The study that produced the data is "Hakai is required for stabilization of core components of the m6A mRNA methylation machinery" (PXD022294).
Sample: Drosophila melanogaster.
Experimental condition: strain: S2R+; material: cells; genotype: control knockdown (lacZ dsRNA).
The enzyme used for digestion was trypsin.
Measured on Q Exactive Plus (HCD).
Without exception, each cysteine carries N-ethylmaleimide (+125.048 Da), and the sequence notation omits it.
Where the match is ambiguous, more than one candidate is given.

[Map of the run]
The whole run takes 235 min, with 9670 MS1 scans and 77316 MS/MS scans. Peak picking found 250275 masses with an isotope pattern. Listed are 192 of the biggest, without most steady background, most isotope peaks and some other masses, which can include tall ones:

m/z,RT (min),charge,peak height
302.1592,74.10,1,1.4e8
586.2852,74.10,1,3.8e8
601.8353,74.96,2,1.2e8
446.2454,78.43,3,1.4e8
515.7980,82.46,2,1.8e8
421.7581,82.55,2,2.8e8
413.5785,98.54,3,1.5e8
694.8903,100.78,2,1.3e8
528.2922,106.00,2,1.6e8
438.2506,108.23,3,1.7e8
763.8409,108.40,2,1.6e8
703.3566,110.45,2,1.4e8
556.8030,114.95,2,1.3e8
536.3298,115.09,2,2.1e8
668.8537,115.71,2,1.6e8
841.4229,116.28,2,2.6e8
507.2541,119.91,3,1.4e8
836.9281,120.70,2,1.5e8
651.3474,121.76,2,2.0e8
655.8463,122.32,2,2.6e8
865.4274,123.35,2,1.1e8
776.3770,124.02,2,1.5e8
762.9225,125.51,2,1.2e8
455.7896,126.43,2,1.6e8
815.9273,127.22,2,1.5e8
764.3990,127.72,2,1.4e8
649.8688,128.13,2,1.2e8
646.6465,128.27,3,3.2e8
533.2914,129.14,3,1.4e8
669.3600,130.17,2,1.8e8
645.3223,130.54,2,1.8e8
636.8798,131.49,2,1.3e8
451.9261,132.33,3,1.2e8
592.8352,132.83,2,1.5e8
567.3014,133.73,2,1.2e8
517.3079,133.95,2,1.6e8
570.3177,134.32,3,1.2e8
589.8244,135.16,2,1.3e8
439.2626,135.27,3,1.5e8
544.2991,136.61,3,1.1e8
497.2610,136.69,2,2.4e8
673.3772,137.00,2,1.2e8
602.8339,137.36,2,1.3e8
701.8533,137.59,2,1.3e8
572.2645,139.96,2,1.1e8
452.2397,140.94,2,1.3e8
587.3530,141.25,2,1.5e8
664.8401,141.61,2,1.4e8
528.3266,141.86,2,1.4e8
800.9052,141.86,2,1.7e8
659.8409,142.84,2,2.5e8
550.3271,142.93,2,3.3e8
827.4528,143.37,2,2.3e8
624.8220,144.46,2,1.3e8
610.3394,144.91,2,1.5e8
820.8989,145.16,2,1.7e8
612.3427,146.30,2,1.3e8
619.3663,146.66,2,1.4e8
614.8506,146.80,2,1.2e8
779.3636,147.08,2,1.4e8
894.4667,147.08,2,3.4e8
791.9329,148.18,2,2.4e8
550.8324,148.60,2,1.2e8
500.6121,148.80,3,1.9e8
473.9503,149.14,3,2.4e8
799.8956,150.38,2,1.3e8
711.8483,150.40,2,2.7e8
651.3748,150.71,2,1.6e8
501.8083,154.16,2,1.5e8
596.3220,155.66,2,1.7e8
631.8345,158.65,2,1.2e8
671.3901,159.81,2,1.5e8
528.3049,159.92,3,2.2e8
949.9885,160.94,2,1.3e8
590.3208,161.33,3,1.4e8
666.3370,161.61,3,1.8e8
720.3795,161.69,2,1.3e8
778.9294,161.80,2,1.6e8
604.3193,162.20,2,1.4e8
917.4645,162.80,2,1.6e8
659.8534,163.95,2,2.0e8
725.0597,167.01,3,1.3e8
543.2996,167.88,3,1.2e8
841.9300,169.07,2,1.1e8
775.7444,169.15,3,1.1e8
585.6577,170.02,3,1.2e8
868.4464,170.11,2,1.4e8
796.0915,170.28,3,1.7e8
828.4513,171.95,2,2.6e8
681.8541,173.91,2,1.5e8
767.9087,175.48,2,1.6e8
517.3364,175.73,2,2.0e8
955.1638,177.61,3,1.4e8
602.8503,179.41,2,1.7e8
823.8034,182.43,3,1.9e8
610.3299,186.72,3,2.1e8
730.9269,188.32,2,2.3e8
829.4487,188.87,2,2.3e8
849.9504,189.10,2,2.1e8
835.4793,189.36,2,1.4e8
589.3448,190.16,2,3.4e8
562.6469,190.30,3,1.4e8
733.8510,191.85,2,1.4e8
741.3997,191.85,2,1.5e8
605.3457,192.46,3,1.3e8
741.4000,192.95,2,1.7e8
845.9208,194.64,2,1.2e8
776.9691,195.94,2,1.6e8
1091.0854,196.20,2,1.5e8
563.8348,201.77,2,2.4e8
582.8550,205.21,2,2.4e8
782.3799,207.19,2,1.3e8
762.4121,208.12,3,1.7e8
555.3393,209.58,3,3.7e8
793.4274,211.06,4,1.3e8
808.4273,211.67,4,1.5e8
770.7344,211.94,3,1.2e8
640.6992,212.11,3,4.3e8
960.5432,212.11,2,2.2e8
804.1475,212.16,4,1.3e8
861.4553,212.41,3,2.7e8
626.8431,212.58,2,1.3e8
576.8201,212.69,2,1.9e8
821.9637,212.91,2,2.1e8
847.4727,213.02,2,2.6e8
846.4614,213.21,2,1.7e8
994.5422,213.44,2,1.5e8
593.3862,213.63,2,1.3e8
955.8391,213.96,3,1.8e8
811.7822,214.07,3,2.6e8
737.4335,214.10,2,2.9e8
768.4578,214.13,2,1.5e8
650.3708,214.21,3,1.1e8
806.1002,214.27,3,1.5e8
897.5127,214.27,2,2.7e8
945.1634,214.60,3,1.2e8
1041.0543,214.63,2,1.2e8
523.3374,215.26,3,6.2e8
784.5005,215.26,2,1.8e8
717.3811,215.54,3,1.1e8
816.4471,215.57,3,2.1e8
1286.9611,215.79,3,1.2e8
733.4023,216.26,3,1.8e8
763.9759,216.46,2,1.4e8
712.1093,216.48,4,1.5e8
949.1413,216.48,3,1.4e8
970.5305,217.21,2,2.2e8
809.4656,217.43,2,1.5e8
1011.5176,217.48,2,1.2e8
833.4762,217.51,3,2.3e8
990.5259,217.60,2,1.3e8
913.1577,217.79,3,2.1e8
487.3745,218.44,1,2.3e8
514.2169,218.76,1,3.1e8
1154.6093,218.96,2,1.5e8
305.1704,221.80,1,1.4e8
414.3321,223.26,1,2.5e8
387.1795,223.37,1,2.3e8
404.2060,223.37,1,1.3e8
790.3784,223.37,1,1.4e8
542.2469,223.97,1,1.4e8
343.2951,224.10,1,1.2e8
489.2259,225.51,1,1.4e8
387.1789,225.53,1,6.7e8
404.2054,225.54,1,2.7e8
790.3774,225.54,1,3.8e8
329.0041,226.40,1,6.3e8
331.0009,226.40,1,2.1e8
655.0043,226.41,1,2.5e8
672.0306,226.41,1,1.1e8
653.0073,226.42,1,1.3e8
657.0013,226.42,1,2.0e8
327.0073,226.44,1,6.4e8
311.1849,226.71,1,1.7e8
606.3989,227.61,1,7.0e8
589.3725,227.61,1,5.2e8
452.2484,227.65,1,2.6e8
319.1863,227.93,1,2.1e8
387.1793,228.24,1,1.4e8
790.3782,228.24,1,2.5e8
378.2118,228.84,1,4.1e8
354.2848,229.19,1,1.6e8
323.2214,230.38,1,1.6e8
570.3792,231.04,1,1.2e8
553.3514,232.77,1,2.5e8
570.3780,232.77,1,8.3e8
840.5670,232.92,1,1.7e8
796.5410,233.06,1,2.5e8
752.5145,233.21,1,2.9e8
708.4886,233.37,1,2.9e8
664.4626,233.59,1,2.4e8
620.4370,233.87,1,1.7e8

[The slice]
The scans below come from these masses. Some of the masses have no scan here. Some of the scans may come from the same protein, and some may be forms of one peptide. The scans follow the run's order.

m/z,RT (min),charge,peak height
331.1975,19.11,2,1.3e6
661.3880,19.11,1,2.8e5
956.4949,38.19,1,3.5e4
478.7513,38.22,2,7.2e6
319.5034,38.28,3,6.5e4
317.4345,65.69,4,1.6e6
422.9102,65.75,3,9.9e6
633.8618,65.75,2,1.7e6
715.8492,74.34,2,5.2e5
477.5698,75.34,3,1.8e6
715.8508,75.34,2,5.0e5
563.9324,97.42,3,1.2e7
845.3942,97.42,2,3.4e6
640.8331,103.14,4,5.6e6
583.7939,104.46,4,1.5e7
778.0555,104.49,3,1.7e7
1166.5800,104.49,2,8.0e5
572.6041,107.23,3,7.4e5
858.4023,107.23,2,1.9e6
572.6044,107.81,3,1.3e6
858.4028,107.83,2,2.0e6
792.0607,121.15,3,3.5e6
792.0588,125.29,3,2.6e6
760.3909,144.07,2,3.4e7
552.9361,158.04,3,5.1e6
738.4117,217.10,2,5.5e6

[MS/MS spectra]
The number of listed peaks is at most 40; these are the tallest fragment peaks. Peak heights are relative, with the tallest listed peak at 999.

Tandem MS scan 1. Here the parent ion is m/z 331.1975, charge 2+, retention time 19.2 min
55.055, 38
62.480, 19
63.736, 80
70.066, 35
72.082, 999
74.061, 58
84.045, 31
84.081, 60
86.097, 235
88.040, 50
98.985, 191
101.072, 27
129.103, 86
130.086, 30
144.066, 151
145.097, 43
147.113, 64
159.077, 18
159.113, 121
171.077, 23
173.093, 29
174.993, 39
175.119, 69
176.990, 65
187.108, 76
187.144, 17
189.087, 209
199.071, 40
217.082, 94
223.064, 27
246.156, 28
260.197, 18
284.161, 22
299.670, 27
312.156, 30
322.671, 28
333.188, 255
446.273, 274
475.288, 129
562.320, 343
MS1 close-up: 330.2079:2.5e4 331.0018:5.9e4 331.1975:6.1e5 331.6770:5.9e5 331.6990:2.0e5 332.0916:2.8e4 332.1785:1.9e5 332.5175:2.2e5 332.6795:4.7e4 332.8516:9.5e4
Assigned peaks:
147.113	y1
260.197	y2
475.288	y5
562.320	y6
187.108	b2
129.103	y1-H2O
130.086	y1-NH3
159.113	a2
159.077	int GT
72.082	imm(V)
74.061	imm(T)
84.081	imm(K-NH3)
86.097	imm(L/I)
Sequence: VSGTGLK (confidence 0.95)
Source protein: Filamin-A (cher, Q9VEN1)

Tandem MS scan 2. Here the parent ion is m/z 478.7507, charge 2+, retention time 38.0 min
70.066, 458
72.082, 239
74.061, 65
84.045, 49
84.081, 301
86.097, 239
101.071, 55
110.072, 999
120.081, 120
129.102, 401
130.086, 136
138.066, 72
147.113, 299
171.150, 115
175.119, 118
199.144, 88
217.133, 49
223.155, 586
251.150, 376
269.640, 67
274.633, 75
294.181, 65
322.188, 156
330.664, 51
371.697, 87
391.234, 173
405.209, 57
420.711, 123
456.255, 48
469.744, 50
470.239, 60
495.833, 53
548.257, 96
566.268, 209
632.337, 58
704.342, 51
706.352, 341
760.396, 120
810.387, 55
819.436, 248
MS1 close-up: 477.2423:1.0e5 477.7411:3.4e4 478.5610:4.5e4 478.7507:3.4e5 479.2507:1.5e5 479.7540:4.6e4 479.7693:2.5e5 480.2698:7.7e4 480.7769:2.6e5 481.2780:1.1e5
Assigned peaks:
147.113	y1
294.181	y2
391.234	y3
706.352	y6
819.436	y7
251.150	b2
566.268	b5
810.387	b7
129.102	y1-H2O
130.086	y1-NH3
548.257	b5-H2O
274.633	b5-H2O++
223.155	a2
469.744	p-H2O++
470.239	p-NH3++
70.066	imm(P)
84.081	imm(K-NH3)
86.097	imm(L/I)
110.072	imm(H)
120.081	imm(F)
Sequence: HINNSPFK (confidence 0.99)
Source protein: Filamin-A (cher, Q9VEN1)

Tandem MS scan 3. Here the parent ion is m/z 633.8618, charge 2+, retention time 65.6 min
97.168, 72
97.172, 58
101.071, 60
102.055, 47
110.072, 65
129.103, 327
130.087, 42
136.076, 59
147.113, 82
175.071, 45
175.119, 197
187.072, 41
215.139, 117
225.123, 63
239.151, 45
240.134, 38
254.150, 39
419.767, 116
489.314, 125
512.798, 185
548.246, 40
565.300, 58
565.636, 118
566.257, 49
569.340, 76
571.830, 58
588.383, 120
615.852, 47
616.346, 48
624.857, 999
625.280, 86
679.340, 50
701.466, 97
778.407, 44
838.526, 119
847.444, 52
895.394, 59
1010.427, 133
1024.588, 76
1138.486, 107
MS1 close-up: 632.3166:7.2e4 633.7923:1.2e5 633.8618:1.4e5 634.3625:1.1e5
Assigned peaks:
175.119	y1
489.314	y4
588.383	y5
701.466	y6
838.526	y7
419.767	y7++
1024.588	y9
512.798	y9++
569.340	y10++
566.257	b5
679.340	b6
778.407	b7
225.123	b2-H2O
548.246	b5-H2O
102.055	a1
215.139	a2
624.857	p-H2O++
187.072	int GE
110.072	imm(H)
Sequence: EIGEHLVSVKR (confidence 0.99)
Source protein: Filamin-A (cher, Q9VEN1)

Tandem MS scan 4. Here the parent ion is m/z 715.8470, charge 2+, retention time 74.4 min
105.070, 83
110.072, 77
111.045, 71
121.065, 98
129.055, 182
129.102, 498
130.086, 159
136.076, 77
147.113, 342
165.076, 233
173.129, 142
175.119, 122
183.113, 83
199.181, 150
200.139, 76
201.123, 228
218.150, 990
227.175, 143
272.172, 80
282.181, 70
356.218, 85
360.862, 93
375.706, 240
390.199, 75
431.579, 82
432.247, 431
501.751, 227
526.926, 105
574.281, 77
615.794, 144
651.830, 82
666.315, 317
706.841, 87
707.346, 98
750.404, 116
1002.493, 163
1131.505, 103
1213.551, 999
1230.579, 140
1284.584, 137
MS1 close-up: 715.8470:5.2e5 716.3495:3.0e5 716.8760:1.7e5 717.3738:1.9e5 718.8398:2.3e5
Assigned peaks:
147.113	y1
218.150	y2
390.199	y4
1131.505	y9
1230.579	y10
615.794	y10++
666.315	y11++
201.123	b2
1213.551	b10
1284.584	b11
129.102	y1-H2O
130.086	y1-NH3
200.139	y2-H2O
183.113	b2-H2O
282.181	b3-H2O
173.129	a2
706.841	p-H2O++
707.346	p-H2O++ M+1
Sequence: VTVCEREVGDAK (confidence 0.90)
Source protein: Filamin-A (cher, Q9VEN1)

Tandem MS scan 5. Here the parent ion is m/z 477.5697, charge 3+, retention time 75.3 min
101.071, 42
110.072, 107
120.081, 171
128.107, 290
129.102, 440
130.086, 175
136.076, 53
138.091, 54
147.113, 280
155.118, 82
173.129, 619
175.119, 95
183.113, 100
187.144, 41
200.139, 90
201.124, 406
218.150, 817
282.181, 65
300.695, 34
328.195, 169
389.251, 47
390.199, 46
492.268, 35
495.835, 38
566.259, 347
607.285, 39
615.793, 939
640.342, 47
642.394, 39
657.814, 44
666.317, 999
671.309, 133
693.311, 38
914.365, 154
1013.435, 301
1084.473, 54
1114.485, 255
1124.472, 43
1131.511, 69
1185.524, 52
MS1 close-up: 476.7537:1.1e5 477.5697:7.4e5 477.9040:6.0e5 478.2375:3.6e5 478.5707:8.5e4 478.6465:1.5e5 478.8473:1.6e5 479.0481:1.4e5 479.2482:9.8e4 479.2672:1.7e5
The same neutral mass as scan 4, at another charge. Recurring here: scan 4's b2, y1, y2, y4, y9, y10++ and y11++.
Assigned peaks:
147.113	y1
218.150	y2
390.199	y4
1131.511	y9
566.259	y9++
615.793	y10++
666.317	y11++
201.124	b2
607.285	b10++
129.102	y1-H2O
130.086	y1-NH3
200.139	y2-H2O
1114.485	y9-NH3
183.113	b2-H2O
282.181	b3-H2O
173.129	a2
Sequence: VTVCEREVGDAK (confidence 0.99)
Source protein: Filamin-A (cher, Q9VEN1)

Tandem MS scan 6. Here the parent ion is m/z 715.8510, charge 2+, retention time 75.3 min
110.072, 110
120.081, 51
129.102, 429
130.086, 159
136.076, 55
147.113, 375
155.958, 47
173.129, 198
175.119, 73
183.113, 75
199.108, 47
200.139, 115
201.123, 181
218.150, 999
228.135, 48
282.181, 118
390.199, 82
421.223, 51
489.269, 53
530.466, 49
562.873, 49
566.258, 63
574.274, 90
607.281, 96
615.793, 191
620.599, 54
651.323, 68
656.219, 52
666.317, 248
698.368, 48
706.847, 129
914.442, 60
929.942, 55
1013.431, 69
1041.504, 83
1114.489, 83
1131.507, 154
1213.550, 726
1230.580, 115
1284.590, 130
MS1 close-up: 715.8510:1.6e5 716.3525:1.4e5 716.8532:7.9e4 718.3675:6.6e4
The same neutral mass as scan 5, at another charge and at about the same time. Recurring here: that scan's b10++, y1, y2, y4, y9, y9++, y10++ and y11++.
Assigned peaks:
147.113	y1
218.150	y2
390.199	y4
489.269	y5
1131.507	y9
566.258	y9++
1230.580	y10
615.793	y10++
666.317	y11++
201.123	b2
1041.504	b8
1213.550	b10
607.281	b10++
1284.590	b11
129.102	y1-H2O
130.086	y1-NH3
200.139	y2-H2O
1114.489	y9-NH3
183.113	b2-H2O
282.181	b3-H2O
173.129	a2
706.847	p-H2O++
Sequence: VTVCEREVGDAK (confidence 0.99)
Source protein: Filamin-A (cher, Q9VEN1)

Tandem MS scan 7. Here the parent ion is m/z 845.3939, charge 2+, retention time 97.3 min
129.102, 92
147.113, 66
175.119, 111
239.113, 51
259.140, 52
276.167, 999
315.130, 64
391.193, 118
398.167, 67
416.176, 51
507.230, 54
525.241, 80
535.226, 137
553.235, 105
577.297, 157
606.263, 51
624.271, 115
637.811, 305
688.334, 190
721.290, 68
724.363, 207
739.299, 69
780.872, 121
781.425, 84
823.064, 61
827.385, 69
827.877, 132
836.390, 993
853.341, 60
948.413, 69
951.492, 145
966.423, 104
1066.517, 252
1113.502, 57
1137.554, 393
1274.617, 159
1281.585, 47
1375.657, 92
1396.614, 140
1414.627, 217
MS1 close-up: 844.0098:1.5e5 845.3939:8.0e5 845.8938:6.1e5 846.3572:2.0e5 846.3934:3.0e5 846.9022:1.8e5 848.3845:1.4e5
Assigned peaks:
175.119	y1
276.167	y2
391.193	y3
577.297	y5
724.363	y6
951.492	y8
1066.517	y9
1137.554	y10
1274.617	y11
637.811	y11++
1375.657	y12
688.334	y12++
780.872	y14++
315.130	b3
416.176	b4
553.235	b5
624.271	b6
739.299	b7
853.341	b8
966.423	b9
1113.502	b10
1414.627	b13
259.140	y2-NH3
525.241	y9-NH3++
398.167	b4-H2O
535.226	b5-H2O
606.263	b6-H2O
721.290	b7-H2O
948.413	b9-H2O
1281.585	b12-H2O
1396.614	b13-H2O
836.390	p-H2O++
239.113	int TH
Sequence: EGQTHADNIFSVDTR (confidence 0.99)
Source protein: Filamin-A (cher, Q9VEN1)

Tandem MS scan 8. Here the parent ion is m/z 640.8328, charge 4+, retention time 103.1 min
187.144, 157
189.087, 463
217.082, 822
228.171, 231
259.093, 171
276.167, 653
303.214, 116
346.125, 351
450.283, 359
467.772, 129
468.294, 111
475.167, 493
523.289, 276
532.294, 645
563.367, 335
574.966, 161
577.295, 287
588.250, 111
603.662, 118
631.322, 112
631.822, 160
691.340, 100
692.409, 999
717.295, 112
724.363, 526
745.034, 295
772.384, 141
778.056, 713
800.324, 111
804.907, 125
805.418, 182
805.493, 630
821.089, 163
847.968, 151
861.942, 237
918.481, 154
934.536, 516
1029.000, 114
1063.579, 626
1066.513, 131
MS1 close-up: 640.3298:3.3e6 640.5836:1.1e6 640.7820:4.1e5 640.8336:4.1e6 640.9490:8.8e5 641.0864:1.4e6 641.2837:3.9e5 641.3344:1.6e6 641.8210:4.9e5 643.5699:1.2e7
Assigned peaks:
276.167	y2
577.295	y5
724.363	y6
1066.513	y9
745.034	y21+++
778.056	y22+++
228.171	b2
861.942	b17++
574.966	b17+++
918.481	b18++
Sequence: VKVSGTGLKEGQTHADNIFSVDTR isolated at M+1 (confidence 0.90)
Source protein: Filamin-A (cher, Q9VEN1)

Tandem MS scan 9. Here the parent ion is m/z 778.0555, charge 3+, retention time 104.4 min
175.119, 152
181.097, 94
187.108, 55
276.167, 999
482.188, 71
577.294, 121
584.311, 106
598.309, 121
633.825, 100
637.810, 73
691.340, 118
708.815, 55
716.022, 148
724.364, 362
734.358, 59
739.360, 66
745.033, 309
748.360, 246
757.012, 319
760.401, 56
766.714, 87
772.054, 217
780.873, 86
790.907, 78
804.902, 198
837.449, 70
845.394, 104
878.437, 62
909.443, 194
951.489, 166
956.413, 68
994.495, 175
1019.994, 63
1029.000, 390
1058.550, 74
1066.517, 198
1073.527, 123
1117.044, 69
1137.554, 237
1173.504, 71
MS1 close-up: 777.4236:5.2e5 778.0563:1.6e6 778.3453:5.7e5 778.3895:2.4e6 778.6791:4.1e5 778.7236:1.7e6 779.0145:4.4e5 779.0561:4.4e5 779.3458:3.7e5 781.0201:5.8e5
Relative to scan 7, the neutral mass is about 642.37 Da heavier. Shared peaks include scan 7's y2, y5, y6, y8, y9, y10, y11++ and y14++. Moved by the same mass: scan 7's b4 to 1058.550 (b11 here).
Assigned peaks:
175.119	y1
276.167	y2
577.294	y5
724.364	y6
837.449	y7
951.489	y8
1066.517	y9
1137.554	y10
637.810	y11++
780.873	y14++
845.394	y15++
909.443	y16++
994.495	y18++
1073.527	y20++
716.022	y20+++
1117.044	y21++
745.033	y21+++
187.108	b2
1058.550	b11
598.309	b12++
633.825	b13++
691.340	b14++
748.360	b15++
804.902	b16++
878.437	b17++
1029.000	b20++
739.360	b15-H2O++
1019.994	b20-H2O++
772.054	p-H2O+++
Sequence: VSGTGLKEGQTHADNIFSVDTR (confidence 0.99)
Source protein: Filamin-A (cher, Q9VEN1)

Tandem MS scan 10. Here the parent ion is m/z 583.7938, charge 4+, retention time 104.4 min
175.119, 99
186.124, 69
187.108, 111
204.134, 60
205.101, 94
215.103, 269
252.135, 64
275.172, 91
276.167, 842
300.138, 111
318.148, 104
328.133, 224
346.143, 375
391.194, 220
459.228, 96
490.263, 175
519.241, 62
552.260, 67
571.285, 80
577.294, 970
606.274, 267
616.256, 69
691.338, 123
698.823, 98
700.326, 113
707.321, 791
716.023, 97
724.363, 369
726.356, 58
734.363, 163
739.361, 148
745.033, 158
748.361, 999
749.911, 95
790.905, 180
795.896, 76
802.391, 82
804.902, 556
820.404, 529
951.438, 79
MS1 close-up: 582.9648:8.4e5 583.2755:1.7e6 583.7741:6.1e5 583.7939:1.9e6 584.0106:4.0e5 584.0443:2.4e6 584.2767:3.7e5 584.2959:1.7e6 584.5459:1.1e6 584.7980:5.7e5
The same neutral mass as scan 9, at another charge and at about the same time. Recurring here: that scan's b15++, b16++, y1, y2, y5, y6, y20+++ and y21+++.
Assigned peaks:
175.119	y1
276.167	y2
391.194	y3
490.263	y4
577.294	y5
724.363	y6
459.228	y12+++
716.023	y20+++
745.033	y21+++
187.108	b2
691.338	b14++
748.361	b15++
804.902	b16++
739.361	b15-H2O++
795.896	b16-H2O++
215.103	int VD
Sequence: VSGTGLKEGQTHADNIFSVDTR (confidence 0.99)
Source protein: Filamin-A (cher, Q9VEN1)

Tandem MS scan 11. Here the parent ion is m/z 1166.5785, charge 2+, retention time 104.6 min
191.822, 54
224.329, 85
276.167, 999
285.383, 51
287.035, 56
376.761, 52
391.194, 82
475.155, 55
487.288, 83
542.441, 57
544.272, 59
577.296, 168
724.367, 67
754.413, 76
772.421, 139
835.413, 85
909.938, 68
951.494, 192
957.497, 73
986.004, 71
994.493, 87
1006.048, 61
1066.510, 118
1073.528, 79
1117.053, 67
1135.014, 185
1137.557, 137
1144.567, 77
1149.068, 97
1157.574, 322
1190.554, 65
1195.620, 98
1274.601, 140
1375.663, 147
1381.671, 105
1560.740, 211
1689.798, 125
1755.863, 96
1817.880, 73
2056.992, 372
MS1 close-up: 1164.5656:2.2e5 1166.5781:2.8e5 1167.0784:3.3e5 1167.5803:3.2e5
Same neutral mass as scan 9, in a different charge state and at about the same time. Recurring here: that scan's y5, y6, y8, y9, y10, y18++, y20++ and y21++.
Assigned peaks:
276.167	y2
391.194	y3
577.296	y5
724.367	y6
951.494	y8
1066.510	y9
1137.557	y10
1274.601	y11
1375.663	y12
1560.740	y14
1689.798	y15
1817.880	y16
994.493	y18++
1073.528	y20++
1117.053	y21++
772.421	b8
957.497	b10
1195.620	b12
1381.671	b14
1755.863	b17
2056.992	b20
754.413	b8-H2O
1157.574	p-H2O++
Sequence: VSGTGLKEGQTHADNIFSVDTR (confidence 0.99)
Source protein: Filamin-A (cher, Q9VEN1)

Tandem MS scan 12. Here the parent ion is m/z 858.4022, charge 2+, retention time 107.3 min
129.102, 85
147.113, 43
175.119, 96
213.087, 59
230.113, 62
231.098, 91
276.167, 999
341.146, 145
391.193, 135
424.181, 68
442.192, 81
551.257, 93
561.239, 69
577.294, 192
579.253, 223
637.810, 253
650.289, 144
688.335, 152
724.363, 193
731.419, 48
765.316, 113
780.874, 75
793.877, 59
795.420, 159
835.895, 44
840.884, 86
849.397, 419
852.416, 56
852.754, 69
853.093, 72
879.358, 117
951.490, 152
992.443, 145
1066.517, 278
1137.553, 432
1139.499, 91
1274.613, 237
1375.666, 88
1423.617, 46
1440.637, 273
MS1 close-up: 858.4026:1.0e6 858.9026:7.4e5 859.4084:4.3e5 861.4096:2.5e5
Against scan 7, this peptide measures about 26.02 Da heavier. Recurring here: that scan's y8, y9, y10, y11, y11++, y12, y12++ and y14++. Shifted by that mass: scan 7's b3 to 341.146, b4 to 442.192, b5 to 579.253, b6 to 650.289, b7 to 765.316.
Assigned peaks:
175.119	y1
276.167	y2
391.193	y3
577.294	y5
724.363	y6
951.490	y8
1066.517	y9
1137.553	y10
1274.613	y11
637.810	y11++
1375.666	y12
688.335	y12++
780.874	y14++
213.087	b2
341.146	b3
442.192	b4
579.253	b5
650.289	b6
765.316	b7
879.358	b8
992.443	b9
1440.637	b13
424.181	b4-H2O
561.239	b5-H2O
1423.617	b13-NH3
551.257	a5
849.397	p-H2O++
230.113	int QT
Sequence: [+26.0157]-EGQTHADNIFSVDTR (confidence 0.85)
Source protein: Filamin-A (cher, Q9VEN1)

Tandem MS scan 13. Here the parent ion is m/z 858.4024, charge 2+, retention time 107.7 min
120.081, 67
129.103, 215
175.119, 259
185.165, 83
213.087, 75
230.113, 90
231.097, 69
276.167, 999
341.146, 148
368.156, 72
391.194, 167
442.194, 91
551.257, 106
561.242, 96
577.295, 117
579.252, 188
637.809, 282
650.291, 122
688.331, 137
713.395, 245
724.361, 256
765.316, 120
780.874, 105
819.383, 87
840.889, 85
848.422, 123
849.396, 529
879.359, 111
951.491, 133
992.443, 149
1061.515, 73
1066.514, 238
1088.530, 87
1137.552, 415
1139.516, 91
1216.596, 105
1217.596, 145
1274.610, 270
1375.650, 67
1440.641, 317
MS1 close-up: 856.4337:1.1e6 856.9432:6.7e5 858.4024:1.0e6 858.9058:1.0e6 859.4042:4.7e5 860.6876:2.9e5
Same precursor as scan 12 and at about the same time. The peaks in common include that scan's y8, y9, y10, y11, y11++, y12, y12++ and y14++.
Assigned peaks:
175.119	y1
276.167	y2
391.194	y3
577.295	y5
724.361	y6
951.491	y8
1066.514	y9
1137.552	y10
1274.610	y11
637.809	y11++
1375.650	y12
688.331	y12++
780.874	y14++
213.087	b2
341.146	b3
442.194	b4
579.252	b5
650.291	b6
765.316	b7
879.359	b8
992.443	b9
1139.516	b10
1440.641	b13
561.242	b5-H2O
551.257	a5
849.396	p-H2O++
230.113	int QT
120.081	imm(F)
Sequence: [+26.0157]-EGQTHADNIFSVDTR (confidence 0.85)
Source protein: Filamin-A (cher, Q9VEN1)

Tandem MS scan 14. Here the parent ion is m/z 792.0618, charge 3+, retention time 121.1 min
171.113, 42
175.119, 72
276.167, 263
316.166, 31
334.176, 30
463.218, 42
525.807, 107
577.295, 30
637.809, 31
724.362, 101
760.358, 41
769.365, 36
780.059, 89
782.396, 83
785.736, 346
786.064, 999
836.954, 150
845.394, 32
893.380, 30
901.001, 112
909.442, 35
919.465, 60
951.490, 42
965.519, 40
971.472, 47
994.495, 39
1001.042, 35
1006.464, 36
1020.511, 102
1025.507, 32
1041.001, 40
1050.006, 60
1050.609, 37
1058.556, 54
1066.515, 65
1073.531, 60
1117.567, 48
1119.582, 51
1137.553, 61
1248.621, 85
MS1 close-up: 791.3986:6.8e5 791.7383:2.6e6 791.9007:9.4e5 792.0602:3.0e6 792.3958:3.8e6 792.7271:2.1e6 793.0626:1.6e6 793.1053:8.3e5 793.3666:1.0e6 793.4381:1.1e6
Against scan 10, the neutral mass is about 42.02 Da heavier. Shared peaks include scan 10's y1, y2, y5 and y6. Shifted by that mass, divided by the ion's charge: scan 10's b15++ to 769.365.
Assigned peaks:
175.119	y1
276.167	y2
577.295	y5
724.362	y6
951.490	y8
1066.515	y9
1137.553	y10
637.809	y11++
845.394	y15++
909.442	y16++
994.495	y18++
1073.531	y20++
769.365	b15++
1050.006	b20++
760.358	b15-H2O++
1041.001	b20-H2O++
171.113	int GL
316.166	int FSV-H2O
334.176	int FSV
Sequence: [+42.0106]-VSGTGLKEGQTHADNIFSVDTR (confidence 0.85)
Source protein: Filamin-A (cher, Q9VEN1)

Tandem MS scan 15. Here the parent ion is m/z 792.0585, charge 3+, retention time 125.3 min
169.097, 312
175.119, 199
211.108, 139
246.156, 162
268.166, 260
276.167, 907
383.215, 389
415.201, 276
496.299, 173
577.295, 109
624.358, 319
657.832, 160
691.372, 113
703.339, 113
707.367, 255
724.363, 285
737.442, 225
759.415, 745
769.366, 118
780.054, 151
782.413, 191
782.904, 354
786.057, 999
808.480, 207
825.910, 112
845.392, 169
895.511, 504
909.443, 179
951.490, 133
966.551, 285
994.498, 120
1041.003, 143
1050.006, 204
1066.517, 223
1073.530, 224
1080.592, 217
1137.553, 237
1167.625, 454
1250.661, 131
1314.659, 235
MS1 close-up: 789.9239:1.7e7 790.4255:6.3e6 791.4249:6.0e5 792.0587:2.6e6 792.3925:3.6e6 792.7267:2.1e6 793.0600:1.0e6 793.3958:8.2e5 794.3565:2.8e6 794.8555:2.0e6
Same precursor as scan 14, but 4 min later. Recurring here: that scan's y6, y8, y9, y10, y15++, y16++, y18++ and y20++.
Assigned peaks:
175.119	y1
276.167	y2
577.295	y5
724.363	y6
951.490	y8
1066.517	y9
1137.553	y10
845.392	y15++
909.443	y16++
994.498	y18++
1073.530	y20++
769.366	b15++
825.910	b16++
1050.006	b20++
211.108	b2-H2O
703.339	b14-H2O++
1041.003	b20-H2O++
786.057	p-H2O+++
Sequence: [+42.0106]-VSGTGLKEGQTHADNIFSVDTR (confidence 0.85)
Source protein: Filamin-A (cher, Q9VEN1)

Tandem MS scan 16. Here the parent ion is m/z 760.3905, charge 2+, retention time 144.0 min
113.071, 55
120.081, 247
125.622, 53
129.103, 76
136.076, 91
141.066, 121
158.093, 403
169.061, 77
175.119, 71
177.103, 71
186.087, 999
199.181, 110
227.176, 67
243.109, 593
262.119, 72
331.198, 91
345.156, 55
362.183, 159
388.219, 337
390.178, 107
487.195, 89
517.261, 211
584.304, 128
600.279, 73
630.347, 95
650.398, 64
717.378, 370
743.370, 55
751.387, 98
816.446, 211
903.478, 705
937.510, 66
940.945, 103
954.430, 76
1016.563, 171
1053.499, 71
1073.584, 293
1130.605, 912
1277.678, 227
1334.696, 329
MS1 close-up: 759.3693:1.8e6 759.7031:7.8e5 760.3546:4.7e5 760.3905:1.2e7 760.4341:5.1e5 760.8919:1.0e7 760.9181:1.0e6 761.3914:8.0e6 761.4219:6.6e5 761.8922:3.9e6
Assigned peaks:
331.198	y3
388.219	y4
517.261	y5
630.347	y6
717.378	y7
816.446	y8
903.478	y9
1016.563	y10
1073.584	y11
1130.605	y12
1277.678	y13
1334.696	y14
186.087	b2
243.109	b3
390.178	b4
129.103	y1-H2O
169.061	b2-NH3
487.195	b6-NH3
600.279	b7-NH3
158.093	a2
362.183	a4
751.387	p-H2O++
262.119	int GFG
120.081	imm(F)
Sequence: NAGFGGLSVSIEGPSK (confidence 0.99)
Source protein: Filamin-A (cher, Q9VEN1)

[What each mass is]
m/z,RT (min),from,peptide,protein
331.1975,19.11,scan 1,VSGTGLK,cher
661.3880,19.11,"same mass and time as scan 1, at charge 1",VSGTGLK,cher
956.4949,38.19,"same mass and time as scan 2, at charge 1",HINNSPFK,cher
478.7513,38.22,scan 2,HINNSPFK,cher
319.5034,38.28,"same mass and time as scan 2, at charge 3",HINNSPFK,cher
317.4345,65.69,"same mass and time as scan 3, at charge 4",EIGEHLVSVKR,cher
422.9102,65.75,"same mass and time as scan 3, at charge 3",EIGEHLVSVKR,cher
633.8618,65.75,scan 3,EIGEHLVSVKR,cher
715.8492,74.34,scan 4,VTVCEREVGDAK,cher
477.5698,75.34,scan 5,VTVCEREVGDAK,cher
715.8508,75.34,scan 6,VTVCEREVGDAK,cher
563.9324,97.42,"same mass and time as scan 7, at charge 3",EGQTHADNIFSVDTR,cher
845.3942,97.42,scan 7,EGQTHADNIFSVDTR,cher
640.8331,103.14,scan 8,VKVSGTGLKEGQTHADNIFSVDTR isolated at M+1,cher
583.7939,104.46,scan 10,VSGTGLKEGQTHADNIFSVDTR,cher
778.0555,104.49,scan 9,VSGTGLKEGQTHADNIFSVDTR,cher
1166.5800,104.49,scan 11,VSGTGLKEGQTHADNIFSVDTR,cher
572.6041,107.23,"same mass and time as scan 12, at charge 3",[+26.0157]-EGQTHADNIFSVDTR,cher
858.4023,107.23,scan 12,[+26.0157]-EGQTHADNIFSVDTR,cher
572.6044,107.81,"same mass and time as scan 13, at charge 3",[+26.0157]-EGQTHADNIFSVDTR,cher
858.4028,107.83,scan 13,[+26.0157]-EGQTHADNIFSVDTR,cher
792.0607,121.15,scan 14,[+42.0106]-VSGTGLKEGQTHADNIFSVDTR,cher
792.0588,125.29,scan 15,[+42.0106]-VSGTGLKEGQTHADNIFSVDTR,cher
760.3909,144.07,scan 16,NAGFGGLSVSIEGPSK,cher
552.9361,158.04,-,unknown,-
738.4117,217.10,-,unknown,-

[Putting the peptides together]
- Scans 1, 2, 3, 4, 5, 6, 7, 8, 9, 10, 11, 12, 13, 14, 15 and 16: 8 peptides of Filamin-A (cher, Q9VEN1). These scans cover residues 1579-1589, 1593-1612 and 1614-1653 of its 2210 residues.